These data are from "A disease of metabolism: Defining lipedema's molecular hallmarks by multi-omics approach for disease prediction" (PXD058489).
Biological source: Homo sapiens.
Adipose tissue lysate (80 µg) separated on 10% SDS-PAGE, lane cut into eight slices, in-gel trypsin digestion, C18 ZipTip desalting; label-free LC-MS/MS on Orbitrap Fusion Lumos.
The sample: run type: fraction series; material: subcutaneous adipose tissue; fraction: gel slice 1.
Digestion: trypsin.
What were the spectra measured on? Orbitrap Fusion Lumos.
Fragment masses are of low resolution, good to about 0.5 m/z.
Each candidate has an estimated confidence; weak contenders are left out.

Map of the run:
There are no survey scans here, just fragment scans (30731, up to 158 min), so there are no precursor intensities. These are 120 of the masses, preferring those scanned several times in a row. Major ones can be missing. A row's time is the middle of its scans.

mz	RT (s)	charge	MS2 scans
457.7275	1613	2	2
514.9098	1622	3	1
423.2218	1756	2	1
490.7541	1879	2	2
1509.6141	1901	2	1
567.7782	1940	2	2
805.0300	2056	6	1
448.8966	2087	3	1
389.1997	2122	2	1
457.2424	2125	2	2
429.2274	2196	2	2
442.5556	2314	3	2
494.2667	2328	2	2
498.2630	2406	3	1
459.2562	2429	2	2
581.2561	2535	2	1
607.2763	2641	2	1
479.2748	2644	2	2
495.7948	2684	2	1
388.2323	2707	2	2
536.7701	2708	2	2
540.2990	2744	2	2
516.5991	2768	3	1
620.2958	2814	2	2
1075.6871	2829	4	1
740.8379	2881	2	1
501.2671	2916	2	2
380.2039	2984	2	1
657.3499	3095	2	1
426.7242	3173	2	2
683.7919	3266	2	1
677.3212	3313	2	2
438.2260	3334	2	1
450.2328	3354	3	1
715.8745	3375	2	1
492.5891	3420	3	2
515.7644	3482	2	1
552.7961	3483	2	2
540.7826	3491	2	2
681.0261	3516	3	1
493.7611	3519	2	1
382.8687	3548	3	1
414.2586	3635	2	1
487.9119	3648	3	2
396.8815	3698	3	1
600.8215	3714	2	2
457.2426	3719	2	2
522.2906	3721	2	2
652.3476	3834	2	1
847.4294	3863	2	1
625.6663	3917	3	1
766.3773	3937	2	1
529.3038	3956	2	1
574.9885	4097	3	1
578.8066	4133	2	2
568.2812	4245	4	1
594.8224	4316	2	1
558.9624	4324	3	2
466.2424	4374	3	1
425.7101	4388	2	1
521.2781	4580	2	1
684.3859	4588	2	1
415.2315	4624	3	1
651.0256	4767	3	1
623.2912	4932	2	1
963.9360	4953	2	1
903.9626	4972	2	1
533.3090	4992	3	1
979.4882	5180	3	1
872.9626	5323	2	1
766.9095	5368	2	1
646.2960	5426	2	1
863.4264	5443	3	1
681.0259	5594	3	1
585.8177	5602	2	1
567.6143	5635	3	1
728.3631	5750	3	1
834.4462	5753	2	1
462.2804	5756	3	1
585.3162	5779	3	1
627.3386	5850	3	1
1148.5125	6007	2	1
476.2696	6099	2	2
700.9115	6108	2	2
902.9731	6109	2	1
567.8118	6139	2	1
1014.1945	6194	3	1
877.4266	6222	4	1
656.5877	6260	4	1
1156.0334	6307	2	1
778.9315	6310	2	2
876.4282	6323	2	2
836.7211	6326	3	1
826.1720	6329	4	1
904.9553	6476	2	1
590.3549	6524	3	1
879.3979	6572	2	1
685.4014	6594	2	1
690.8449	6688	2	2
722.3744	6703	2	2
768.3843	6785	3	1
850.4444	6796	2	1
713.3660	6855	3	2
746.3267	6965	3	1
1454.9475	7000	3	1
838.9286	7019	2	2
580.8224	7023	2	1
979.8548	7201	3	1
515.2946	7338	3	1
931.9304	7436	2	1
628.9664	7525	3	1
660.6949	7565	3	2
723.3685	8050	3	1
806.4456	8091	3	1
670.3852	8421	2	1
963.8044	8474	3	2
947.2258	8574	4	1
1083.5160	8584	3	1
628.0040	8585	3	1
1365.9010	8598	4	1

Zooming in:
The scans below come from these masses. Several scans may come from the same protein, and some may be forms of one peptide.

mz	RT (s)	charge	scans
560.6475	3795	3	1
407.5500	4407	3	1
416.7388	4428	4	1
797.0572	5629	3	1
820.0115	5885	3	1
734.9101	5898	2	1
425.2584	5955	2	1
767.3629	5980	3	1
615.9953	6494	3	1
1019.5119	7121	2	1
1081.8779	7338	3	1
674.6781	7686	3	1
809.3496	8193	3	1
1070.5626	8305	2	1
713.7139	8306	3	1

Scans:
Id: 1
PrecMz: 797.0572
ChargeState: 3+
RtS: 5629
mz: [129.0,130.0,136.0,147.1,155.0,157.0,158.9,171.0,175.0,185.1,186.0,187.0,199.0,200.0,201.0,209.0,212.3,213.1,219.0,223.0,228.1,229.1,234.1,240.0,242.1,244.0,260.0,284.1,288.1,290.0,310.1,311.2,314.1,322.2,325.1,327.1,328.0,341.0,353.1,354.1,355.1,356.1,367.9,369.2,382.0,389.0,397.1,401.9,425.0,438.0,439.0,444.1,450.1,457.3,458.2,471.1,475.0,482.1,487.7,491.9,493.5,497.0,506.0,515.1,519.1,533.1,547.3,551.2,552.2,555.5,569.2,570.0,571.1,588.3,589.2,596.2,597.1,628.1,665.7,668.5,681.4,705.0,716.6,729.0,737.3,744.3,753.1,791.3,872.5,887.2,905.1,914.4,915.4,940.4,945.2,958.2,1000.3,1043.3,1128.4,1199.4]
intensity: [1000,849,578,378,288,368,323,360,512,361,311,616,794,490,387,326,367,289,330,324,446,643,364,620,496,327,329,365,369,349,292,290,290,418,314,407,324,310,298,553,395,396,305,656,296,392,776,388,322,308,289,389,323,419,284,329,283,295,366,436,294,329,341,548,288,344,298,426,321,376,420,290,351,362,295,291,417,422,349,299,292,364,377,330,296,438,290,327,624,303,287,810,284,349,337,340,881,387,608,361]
Proposed sequence: QAEGLSEDGAAM[Oxidation]AVEPTQIQLSK (almost certain)
Source protein: Dystrophin (DMD, P11532)
Fragment ions: 147.1 = y1 | 234.1 = y2 | 475.0 = y4 | 588.3 = y5 | 914.4 = y8 | 681.4 = y12++ | 958.2 = b19++ | 716.6 = y6 or y13++ | 791.3 = parent-H2O+++ | 915.4 = y8 isotope

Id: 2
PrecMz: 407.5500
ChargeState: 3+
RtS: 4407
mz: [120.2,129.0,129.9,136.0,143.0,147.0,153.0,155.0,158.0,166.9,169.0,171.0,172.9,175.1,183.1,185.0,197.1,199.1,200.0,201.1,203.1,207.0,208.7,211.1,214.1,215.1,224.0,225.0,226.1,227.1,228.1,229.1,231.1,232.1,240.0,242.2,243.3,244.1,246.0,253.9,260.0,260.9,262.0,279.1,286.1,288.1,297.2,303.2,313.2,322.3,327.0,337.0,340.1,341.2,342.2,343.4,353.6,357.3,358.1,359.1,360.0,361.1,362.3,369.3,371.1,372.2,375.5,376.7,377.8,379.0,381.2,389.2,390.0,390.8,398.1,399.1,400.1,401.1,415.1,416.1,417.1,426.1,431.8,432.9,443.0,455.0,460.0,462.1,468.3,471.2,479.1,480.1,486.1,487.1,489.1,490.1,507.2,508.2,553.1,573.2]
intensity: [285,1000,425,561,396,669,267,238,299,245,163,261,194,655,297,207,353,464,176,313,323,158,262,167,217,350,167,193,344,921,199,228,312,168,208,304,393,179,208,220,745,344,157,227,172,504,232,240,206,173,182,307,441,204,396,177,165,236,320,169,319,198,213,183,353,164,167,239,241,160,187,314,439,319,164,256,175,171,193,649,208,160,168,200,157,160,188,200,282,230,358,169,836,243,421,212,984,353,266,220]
Proposed sequence: KSGSFPMPELK (highly likely)
Source protein: Integrin alpha-1 (ITGA1, P56199)
Fragment ions: 147.0 = y1 | 260.0 = y2 | 389.2 = y3 | 486.1 = y4 | 358.1 = y6++ | 360.0 = b4 | 507.2 = b5 | 487.1 = y4 isotope | 508.2 = b5 isotope

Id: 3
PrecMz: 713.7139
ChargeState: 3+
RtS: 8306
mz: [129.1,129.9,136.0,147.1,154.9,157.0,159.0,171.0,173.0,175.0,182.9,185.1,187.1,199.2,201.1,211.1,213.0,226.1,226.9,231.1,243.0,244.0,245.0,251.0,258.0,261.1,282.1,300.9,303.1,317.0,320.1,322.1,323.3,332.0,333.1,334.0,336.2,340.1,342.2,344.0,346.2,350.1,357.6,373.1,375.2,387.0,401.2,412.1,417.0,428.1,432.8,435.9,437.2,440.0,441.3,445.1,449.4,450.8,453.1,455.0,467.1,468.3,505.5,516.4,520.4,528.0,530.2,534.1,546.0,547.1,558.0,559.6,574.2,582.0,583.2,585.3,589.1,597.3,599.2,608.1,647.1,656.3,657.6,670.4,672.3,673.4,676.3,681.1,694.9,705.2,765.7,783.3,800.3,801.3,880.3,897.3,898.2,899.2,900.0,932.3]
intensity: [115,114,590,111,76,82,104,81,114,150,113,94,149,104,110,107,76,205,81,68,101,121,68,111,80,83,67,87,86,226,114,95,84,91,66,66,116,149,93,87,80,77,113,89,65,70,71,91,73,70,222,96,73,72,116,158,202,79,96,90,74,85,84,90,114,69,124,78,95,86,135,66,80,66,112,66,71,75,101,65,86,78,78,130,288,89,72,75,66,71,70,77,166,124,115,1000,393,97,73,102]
Proposed sequence: VSYALLFGDYLPQNIQAAR (almost certain)
Source protein: Protein sel-1 homolog 1 (SEL1L, Q9UBV2)
Fragment ions: 175.0 = y1 | 317.0 = y3 | 445.1 = y4 | 672.3 = y6 | 800.3 = y7 | 897.3 = y8 | 187.1 = b2 | 350.1 = b3 | 534.1 = b5 | 670.4 = b12++ | 157.0 = y1-H2O | 428.1 = y4-NH3 | 783.3 = y7-NH3 | 880.3 = y8-NH3 | 322.1 = a3 | 159.0 = a2 or y3++ | 136.0 = imm Y | 898.2 = y8 isotope

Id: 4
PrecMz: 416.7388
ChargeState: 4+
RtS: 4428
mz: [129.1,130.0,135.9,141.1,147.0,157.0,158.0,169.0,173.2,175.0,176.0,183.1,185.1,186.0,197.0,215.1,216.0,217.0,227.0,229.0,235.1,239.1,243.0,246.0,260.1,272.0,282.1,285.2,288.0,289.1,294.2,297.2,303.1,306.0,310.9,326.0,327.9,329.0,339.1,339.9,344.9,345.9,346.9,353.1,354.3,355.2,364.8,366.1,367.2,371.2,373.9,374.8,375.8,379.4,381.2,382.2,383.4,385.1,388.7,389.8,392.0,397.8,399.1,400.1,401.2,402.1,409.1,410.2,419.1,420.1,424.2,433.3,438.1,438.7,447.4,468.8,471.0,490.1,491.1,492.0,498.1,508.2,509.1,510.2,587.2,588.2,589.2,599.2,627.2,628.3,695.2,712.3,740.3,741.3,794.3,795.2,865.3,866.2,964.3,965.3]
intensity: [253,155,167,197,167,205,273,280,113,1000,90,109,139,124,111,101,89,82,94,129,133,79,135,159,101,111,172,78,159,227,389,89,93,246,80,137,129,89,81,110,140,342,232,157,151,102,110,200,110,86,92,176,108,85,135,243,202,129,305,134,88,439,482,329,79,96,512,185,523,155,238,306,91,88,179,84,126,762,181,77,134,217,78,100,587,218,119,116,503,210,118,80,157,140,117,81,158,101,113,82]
Proposed sequence: VGKVEHGSVALPAIMR (almost certain)
Source protein: Talin-1 (TLN1, Q9Y490)
Fragment ions: 175.0 = y1 | 306.0 = y2 | 419.1 = y3 | 490.1 = y4 | 587.2 = y5 | 294.2 = y5++ | 157.0 = b2 | 285.2 = b3 | 794.3 = b8 | 397.8 = b8++ | 447.4 = b9++ | 964.3 = b10 | 158.0 = y1-NH3 | 288.0 = y2-H2O | 402.1 = y3-NH3 | 388.7 = b8-H2O++ | 420.1 = y3 isotope | 491.1 = y4 isotope | 588.2 = y5 isotope | 965.3 = b10 isotope

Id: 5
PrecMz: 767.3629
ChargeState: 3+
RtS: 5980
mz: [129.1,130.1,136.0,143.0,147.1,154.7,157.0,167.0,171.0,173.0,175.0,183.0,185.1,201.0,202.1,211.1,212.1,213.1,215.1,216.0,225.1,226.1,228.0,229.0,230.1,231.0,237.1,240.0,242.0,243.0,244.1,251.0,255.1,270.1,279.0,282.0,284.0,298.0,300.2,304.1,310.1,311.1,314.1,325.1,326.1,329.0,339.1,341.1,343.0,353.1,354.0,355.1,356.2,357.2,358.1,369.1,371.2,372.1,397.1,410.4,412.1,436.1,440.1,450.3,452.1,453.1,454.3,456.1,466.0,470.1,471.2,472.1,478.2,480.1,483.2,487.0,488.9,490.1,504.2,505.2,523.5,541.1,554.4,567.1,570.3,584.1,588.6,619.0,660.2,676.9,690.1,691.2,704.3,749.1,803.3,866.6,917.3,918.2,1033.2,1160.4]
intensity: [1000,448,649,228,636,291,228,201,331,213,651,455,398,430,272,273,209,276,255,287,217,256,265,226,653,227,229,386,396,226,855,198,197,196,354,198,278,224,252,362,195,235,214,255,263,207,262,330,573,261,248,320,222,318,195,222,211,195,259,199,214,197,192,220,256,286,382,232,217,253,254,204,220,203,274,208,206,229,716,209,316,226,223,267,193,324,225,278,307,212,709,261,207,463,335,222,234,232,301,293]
Proposed sequence: NDLQLQVQAEQDNLADAEER at M+1 (about even); NDLQLQVQAEQDN[Deamidated]LADAEER (less likely); NDLQLQ[Deamidated]VQAEQDNLADAEER (less likely); NDLQLQVQ[Deamidated]AEQDNLADAEER (less likely)
Source protein: Myosin-7 (MYH7, P12883)
Fragment ions under the best match: 175.0 = y1 | 304.1 = y2 | 504.2 = y4 | 619.0 = y5 | 690.1 = y6 | 803.3 = y7 | 917.3 = y8 | 1160.4 = y10 | 230.1 = b2 | 343.0 = b3 | 471.2 = b4 | 584.1 = b5 | 570.3 = b10++ | 749.1 = b13++ | 157.0 = y1-H2O | 325.1 = b3-H2O | 453.1 = b4-H2O | 505.2 = y4 isotope | 691.2 = y6 isotope

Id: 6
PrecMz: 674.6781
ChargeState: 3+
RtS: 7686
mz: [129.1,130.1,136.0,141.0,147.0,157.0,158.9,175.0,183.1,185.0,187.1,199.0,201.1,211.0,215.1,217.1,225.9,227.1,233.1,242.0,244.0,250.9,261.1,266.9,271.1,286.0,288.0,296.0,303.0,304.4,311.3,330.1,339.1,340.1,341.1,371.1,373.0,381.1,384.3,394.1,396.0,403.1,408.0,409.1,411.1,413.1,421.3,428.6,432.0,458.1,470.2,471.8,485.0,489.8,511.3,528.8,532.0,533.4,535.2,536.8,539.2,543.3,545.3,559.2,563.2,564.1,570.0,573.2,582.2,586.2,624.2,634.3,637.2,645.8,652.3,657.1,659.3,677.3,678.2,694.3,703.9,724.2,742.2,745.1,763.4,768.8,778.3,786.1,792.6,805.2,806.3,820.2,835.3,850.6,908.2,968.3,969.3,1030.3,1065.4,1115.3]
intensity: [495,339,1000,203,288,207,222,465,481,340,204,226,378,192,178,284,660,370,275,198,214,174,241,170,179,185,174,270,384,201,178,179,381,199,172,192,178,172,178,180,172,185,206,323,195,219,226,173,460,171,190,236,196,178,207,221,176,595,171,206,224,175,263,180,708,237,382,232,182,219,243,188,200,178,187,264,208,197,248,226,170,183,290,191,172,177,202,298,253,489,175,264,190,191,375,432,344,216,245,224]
Proposed sequence: LSIPQLSVTDYEIMEQR (almost certain)
Source protein: Dystrophin (DMD, P11532)
Fragment ions: 175.0 = y1 | 303.0 = y2 | 432.0 = y3 | 563.2 = y4 | 805.2 = y6 | 968.3 = y7 | 742.2 = y12++ | 201.1 = b2 | 411.1 = b4 | 539.2 = b5 | 652.3 = b6 | 470.2 = b9++ | 157.0 = y1-H2O | 296.0 = b3-H2O | 634.3 = b6-H2O | 286.0 = y2-NH3 or a3 | 136.0 = imm Y | 564.1 = y4 isotope

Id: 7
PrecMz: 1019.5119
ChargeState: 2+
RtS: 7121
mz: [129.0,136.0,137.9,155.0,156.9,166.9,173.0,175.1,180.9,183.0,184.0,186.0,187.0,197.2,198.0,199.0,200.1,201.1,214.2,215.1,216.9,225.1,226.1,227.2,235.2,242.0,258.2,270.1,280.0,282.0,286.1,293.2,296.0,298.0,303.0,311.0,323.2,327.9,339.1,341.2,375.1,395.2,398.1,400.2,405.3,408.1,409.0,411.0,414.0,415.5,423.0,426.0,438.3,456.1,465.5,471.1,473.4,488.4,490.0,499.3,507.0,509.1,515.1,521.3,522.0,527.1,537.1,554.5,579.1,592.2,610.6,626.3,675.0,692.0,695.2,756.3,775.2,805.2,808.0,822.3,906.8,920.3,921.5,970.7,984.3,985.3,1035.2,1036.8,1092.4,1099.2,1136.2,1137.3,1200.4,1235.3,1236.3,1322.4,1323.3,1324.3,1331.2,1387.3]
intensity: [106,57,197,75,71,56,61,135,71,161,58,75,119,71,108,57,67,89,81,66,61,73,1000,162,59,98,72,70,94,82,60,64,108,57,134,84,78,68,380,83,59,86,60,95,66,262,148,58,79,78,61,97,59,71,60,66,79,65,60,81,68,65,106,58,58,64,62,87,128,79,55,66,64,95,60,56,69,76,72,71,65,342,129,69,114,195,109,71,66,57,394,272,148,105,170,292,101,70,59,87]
Against scan 6, this peptide measures about 16.00 Da heavier. Shared peaks include scan 6's b2, y1 and y2. Shifted by that mass: scan 6's y4 to 579.1, y7 to 984.3.
Proposed sequence: LSIPQLSVTDYEIM[Oxidation]EQR (highly likely)
Source protein: Dystrophin (DMD, P11532)
Fragment ions: 175.1 = y1 | 303.0 = y2 | 579.1 = y4 | 984.3 = y7 | 1200.4 = y9 | 201.1 = b2 | 156.9 = y1-H2O | 414.0 = y3-H2O | 183.0 = b2-H2O | 296.0 = b3-H2O | 521.3 = b5-H2O | 173.0 = a2 | 136.0 = imm Y

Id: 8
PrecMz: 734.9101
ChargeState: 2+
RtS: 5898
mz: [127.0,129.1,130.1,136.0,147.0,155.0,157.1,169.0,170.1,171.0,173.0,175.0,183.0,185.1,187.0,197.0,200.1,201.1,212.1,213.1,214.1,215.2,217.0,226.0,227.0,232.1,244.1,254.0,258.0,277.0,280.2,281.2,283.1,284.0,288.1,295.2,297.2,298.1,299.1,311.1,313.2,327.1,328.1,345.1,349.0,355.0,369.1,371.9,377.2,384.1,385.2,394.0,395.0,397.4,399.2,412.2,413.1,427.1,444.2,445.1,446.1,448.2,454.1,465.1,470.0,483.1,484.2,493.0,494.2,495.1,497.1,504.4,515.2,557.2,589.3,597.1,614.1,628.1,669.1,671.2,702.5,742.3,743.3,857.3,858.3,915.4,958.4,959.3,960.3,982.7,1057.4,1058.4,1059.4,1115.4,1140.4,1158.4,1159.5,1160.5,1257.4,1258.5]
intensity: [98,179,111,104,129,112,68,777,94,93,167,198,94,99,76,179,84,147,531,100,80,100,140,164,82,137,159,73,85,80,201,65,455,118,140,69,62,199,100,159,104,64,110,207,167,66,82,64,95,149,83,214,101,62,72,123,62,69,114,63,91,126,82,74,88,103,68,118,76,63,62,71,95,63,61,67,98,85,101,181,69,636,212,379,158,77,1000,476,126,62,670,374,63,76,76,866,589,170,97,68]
Proposed sequence: GGPVTVTDANLVLGR (almost certain)
Source protein: 5-oxoprolinase (OPLAH, O14841)
Fragment ions: 175.0 = y1 | 232.1 = y2 | 345.1 = y3 | 444.2 = y4 | 557.2 = y5 | 671.2 = y6 | 742.3 = y7 | 857.3 = y8 | 958.4 = y9 | 1057.4 = y10 | 1158.4 = y11 | 212.1 = b3 | 311.1 = b4 | 412.2 = b5 | 157.1 = y1-H2O | 327.1 = y3-H2O | 328.1 = y3-NH3 | 427.1 = y4-NH3 | 1140.4 = y11-H2O | 394.0 = b5-H2O | 493.0 = b6-H2O | 283.1 = a4 | 384.1 = a5 | 483.1 = a6 | 743.3 = y7 isotope | 858.3 = y8 isotope | 959.3 = y9 isotope | 1058.4 = y10 isotope | 1159.5 = y11 isotope

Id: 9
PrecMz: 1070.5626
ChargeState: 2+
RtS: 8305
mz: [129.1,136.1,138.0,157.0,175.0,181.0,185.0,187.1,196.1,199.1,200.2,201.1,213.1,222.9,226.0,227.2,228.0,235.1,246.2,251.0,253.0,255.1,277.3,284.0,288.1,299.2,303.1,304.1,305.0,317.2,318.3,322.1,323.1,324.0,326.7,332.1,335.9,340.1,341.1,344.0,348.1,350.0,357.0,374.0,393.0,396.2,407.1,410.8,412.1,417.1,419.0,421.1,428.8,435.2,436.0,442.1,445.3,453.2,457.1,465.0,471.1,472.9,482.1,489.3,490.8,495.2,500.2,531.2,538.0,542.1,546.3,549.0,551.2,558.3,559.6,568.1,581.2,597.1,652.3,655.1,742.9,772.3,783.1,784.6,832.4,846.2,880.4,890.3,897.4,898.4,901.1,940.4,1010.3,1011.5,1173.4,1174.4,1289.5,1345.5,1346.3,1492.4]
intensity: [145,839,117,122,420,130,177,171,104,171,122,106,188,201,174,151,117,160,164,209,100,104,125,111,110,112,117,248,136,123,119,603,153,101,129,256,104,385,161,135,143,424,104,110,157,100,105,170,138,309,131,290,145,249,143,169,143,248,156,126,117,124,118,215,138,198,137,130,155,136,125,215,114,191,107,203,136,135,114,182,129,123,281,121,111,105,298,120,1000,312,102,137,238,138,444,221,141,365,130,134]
Proposed sequence: VSYALLFGDYLPQNIQAAR at M+1 (highly likely)
Source protein: Protein sel-1 homolog 1 (SEL1L, Q9UBV2)
Fragment ions: 175.0 = y1 | 317.2 = y3 | 445.3 = y4 | 558.3 = y5 | 897.4 = y8 | 1010.3 = y9 | 1173.4 = y10 | 1345.5 = y12 | 187.1 = b2 | 350.0 = b3 | 421.1 = b4 | 157.0 = y1-H2O | 332.1 = b3-H2O | 322.1 = a3 | 136.1 = imm Y | 898.4 = y8 isotope | 1011.5 = y9 isotope | 1174.4 = y10 isotope

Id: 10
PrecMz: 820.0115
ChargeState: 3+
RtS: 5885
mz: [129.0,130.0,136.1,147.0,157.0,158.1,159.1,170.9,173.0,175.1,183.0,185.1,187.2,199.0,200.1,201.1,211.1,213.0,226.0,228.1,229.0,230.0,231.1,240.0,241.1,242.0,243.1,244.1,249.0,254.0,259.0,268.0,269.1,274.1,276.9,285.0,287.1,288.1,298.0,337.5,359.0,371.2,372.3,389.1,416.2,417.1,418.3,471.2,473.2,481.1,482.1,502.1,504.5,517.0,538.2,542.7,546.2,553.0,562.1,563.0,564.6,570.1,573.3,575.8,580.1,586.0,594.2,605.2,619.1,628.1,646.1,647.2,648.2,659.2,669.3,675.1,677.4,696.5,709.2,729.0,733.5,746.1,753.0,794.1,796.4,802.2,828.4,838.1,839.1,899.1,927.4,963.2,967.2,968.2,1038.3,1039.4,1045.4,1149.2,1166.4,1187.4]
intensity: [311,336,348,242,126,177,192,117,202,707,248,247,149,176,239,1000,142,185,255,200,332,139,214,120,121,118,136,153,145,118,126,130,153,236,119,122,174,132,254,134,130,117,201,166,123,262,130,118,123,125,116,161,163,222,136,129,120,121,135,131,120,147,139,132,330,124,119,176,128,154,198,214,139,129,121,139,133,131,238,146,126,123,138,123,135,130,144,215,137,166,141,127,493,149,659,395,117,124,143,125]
Proposed sequence: DLSEM[Oxidation]HEWM[Oxidation]TQAEEEYLER (almost certain)
Source protein: Dystrophin (DMD, P11532)
Fragment ions: 175.1 = y1 | 417.1 = y3 | 580.1 = y4 | 709.2 = y5 | 838.1 = y6 | 967.2 = y7 | 1038.3 = y8 | 1166.4 = y9 | 229.0 = b2 | 729.0 = b6 | 746.1 = b12++ | 298.0 = b3-H2O | 201.1 = a2 | 136.1 = imm Y | 159.1 = imm W | 839.1 = y6 isotope | 968.2 = y7 isotope | 1039.4 = y8 isotope

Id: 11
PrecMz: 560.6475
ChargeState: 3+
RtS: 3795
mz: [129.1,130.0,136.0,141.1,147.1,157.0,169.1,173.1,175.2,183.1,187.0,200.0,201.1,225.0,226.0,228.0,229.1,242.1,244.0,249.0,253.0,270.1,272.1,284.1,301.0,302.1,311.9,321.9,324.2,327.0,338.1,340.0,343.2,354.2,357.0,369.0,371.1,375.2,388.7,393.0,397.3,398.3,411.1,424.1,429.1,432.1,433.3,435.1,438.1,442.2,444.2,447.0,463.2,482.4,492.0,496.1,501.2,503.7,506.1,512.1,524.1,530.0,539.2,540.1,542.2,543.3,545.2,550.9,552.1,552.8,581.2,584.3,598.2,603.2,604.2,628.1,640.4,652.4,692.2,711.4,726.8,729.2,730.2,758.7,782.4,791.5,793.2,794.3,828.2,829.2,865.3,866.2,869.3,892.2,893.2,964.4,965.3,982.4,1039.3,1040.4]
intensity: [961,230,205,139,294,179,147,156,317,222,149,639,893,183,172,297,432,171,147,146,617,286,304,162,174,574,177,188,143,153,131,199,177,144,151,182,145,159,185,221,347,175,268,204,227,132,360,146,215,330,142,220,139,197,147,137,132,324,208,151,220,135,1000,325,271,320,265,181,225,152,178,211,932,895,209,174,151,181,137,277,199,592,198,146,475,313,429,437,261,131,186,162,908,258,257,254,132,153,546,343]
Against scan 4, this peptide measures about 15.99 Da heavier. Recurring here: scan 4's b2, b8, b10 and y1. Moved by the same mass, divided by the ion's charge: scan 4's y2 to 321.9, y3 to 435.1, y4 to 506.1, y5 to 603.2, y5++ to 302.1.
Proposed sequence: VGKVEHGSVALPAIM[Oxidation]R (almost certain)
Source protein: Talin-1 (TLN1, Q9Y490)
Fragment ions: 175.2 = y1 | 321.9 = y2 | 435.1 = y3 | 506.1 = y4 | 603.2 = y5 | 302.1 = y5++ | 584.3 = y11++ | 157.0 = b2 | 794.3 = b8 | 964.4 = b10 | 539.2 = b11++ | 129.1 = a2 | 604.2 = y5 isotope | 965.3 = b10 isotope

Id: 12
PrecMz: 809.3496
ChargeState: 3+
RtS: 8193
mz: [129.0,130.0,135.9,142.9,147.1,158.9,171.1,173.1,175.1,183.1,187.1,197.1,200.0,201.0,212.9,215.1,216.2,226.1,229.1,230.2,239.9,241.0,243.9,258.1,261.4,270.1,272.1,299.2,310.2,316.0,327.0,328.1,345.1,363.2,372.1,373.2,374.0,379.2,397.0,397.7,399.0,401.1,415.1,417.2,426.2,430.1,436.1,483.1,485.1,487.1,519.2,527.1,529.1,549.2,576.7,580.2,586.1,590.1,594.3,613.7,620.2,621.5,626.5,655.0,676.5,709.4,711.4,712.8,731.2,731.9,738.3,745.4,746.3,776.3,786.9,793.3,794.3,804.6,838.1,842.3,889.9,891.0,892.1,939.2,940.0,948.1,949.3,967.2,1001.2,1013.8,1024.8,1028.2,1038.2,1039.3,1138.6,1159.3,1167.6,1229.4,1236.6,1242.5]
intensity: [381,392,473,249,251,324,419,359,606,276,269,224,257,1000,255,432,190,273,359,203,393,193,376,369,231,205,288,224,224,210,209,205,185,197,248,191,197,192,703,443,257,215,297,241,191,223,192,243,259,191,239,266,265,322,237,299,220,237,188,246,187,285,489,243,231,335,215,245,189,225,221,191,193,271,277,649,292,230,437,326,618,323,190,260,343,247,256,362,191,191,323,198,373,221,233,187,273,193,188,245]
Against scan 10, the neutral mass is about 31.99 Da lighter. The peaks in common include scan 10's b2, y1, y3, y5, y6, y7 and y8.
Proposed sequence: DLSEMHEWMTQAEEEYLER (almost certain)
Source protein: Dystrophin (DMD, P11532)
Fragment ions: 175.1 = y1 | 417.2 = y3 | 709.4 = y5 | 838.1 = y6 | 967.2 = y7 | 1038.2 = y8 | 793.3 = y12++ | 229.1 = b2 | 316.0 = b3 | 842.3 = b7 | 1028.2 = b8 | 1159.3 = b9 | 201.0 = a2 | 580.2 = y4 or b9++ | 135.9 = imm Y | 158.9 = imm W | 1039.3 = y8 isotope

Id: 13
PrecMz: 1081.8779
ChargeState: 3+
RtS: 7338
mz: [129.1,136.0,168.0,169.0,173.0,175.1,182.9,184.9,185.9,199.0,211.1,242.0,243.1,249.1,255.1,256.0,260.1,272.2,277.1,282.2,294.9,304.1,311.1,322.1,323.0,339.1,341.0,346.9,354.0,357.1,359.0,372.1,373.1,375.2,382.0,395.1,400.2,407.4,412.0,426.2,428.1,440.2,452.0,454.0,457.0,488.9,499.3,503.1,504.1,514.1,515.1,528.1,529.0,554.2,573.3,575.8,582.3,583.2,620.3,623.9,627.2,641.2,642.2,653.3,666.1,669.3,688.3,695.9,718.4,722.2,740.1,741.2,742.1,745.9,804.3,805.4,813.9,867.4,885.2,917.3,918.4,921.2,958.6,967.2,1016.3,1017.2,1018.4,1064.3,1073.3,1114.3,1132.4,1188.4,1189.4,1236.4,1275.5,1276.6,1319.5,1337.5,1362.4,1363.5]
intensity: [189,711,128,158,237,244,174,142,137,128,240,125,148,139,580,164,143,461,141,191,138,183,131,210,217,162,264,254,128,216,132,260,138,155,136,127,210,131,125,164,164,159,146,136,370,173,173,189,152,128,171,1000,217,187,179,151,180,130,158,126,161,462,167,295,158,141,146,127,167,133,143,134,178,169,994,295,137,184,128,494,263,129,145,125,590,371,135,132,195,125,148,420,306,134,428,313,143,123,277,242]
Proposed sequence: KNEPLASYLGYTVN[Deamidated]SATASSGDVLYIAGQPR (highly likely)
Source protein: Integrin alpha-1 (ITGA1, P56199)
Fragment ions: 175.1 = y1 | 272.2 = y2 | 400.2 = y3 | 457.0 = y4 | 528.1 = y5 | 641.2 = y6 | 804.3 = y7 | 917.3 = y8 | 1188.4 = y11 | 1275.5 = y12 | 1362.4 = y13 | 243.1 = b2 | 372.1 = b3 | 582.3 = b5 | 653.3 = b6 | 740.1 = b7 | 1073.3 = b10 | 1236.4 = b11 | 1337.5 = b12 | 669.3 = b12++ | 382.0 = y3-H2O | 354.0 = b3-H2O | 722.2 = b7-H2O | 885.2 = b8-H2O | 1319.5 = b12-H2O | 1016.3 = y9 or b9 | 136.0 = imm Y | 529.0 = y5 isotope | 642.2 = y6 isotope | 805.4 = y7 isotope | 918.4 = y8 isotope | 1189.4 = y11 isotope | 1276.6 = y12 isotope | 1363.5 = y13 isotope

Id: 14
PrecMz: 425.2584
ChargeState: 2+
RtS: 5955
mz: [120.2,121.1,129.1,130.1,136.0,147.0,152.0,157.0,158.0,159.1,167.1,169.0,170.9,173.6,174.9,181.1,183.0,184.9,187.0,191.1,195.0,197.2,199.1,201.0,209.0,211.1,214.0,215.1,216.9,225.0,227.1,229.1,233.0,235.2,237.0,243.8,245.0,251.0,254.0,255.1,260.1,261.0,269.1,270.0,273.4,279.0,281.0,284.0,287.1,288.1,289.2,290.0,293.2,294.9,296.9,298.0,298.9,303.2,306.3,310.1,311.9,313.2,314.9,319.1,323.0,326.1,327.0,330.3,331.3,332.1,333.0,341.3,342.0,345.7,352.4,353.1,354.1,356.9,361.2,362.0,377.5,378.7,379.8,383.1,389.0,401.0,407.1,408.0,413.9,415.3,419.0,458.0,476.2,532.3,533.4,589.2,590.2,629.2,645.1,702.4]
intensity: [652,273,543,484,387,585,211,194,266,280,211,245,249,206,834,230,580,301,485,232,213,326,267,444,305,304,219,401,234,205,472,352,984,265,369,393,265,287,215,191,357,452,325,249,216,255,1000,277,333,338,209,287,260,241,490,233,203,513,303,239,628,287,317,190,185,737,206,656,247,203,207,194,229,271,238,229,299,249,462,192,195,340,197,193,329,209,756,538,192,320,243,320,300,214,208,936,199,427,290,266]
Proposed sequence: FLLDTLK (more likely than not); FILDTLK (less likely)
The sequence fits with Ile and with Leu.
Source protein: Bifunctional epoxide hydrolase 2 (EPHX2, P34913) (or a close relative)
Fragment ions under the best match: 147.0 = y1 | 260.1 = y2 | 361.2 = y3 | 476.2 = y4 | 589.2 = y5 | 702.4 = y6 | 261.0 = b2 | 233.0 = a2

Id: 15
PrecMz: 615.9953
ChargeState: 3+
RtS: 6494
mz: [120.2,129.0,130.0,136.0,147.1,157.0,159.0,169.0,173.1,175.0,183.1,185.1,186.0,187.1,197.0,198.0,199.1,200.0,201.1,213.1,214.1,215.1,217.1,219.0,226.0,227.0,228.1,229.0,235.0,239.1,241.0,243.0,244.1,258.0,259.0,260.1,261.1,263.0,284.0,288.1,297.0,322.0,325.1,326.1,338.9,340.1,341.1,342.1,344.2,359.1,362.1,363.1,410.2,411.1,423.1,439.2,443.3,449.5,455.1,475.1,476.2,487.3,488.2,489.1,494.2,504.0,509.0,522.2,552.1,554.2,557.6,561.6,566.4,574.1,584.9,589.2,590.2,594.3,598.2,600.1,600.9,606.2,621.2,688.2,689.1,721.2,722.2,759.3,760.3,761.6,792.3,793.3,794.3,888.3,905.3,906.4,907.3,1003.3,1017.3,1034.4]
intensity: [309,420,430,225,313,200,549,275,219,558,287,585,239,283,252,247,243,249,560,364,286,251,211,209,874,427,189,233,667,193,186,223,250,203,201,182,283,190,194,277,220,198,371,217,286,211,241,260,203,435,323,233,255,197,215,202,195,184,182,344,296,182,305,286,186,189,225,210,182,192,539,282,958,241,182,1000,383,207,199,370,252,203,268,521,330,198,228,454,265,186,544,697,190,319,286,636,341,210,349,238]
Proposed sequence: LVQGGVFQEEAVTEALR (almost certain)
Source protein: 5-oxoprolinase (OPLAH, O14841)
Fragment ions: 175.0 = y1 | 288.1 = y2 | 359.1 = y3 | 488.2 = y4 | 589.2 = y5 | 688.2 = y6 | 759.3 = y7 | 888.3 = y8 | 1017.3 = y9 | 213.1 = b2 | 341.1 = b3 | 455.1 = b5 | 554.2 = b6 | 157.0 = y1-H2O | 185.1 = a2 | 590.2 = y5 isotope | 760.3 = y7 isotope

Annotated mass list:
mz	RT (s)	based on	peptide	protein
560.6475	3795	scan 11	VGKVEHGSVALPAIM[Oxidation]R	TLN1
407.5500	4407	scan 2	KSGSFPMPELK	ITGA1
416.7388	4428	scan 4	VGKVEHGSVALPAIMR	TLN1
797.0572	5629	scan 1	QAEGLSEDGAAM[Oxidation]AVEPTQIQLSK	DMD
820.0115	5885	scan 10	DLSEM[Oxidation]HEWM[Oxidation]TQAEEEYLER	DMD
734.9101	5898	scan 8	GGPVTVTDANLVLGR	OPLAH
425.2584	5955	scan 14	FLLDTLK (I or L uncertain)	EPHX2 (or a close relative)
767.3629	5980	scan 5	NDLQLQVQAEQDNLADAEER at M+1 (modification uncertain)	MYH7
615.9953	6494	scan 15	LVQGGVFQEEAVTEALR	OPLAH
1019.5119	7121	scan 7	LSIPQLSVTDYEIM[Oxidation]EQR	DMD
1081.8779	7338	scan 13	KNEPLASYLGYTVN[Deamidated]SATASSGDVLYIAGQPR	ITGA1
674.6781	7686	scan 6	LSIPQLSVTDYEIMEQR	DMD
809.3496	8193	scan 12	DLSEMHEWMTQAEEEYLER	DMD
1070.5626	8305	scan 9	VSYALLFGDYLPQNIQAAR at M+1	SEL1L
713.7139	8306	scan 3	VSYALLFGDYLPQNIQAAR	SEL1L

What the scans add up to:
- Scans 1, 6, 7, 10 and 12: 3 peptides of Dystrophin (DMD, P11532). These scans cover residues 962-978, 1165-1183 and 1932-1954 of its 3685 residues.
- Scans 2 and 13: 2 peptides of Integrin alpha-1 (ITGA1, P56199). These scans cover residues 428-458 and 991-1001 of its 1179 residues.
- Scans 8 and 15: 2 peptides of 5-oxoprolinase (OPLAH, O14841). These scans cover residues 386-400 and 886-902 of its 1288 residues.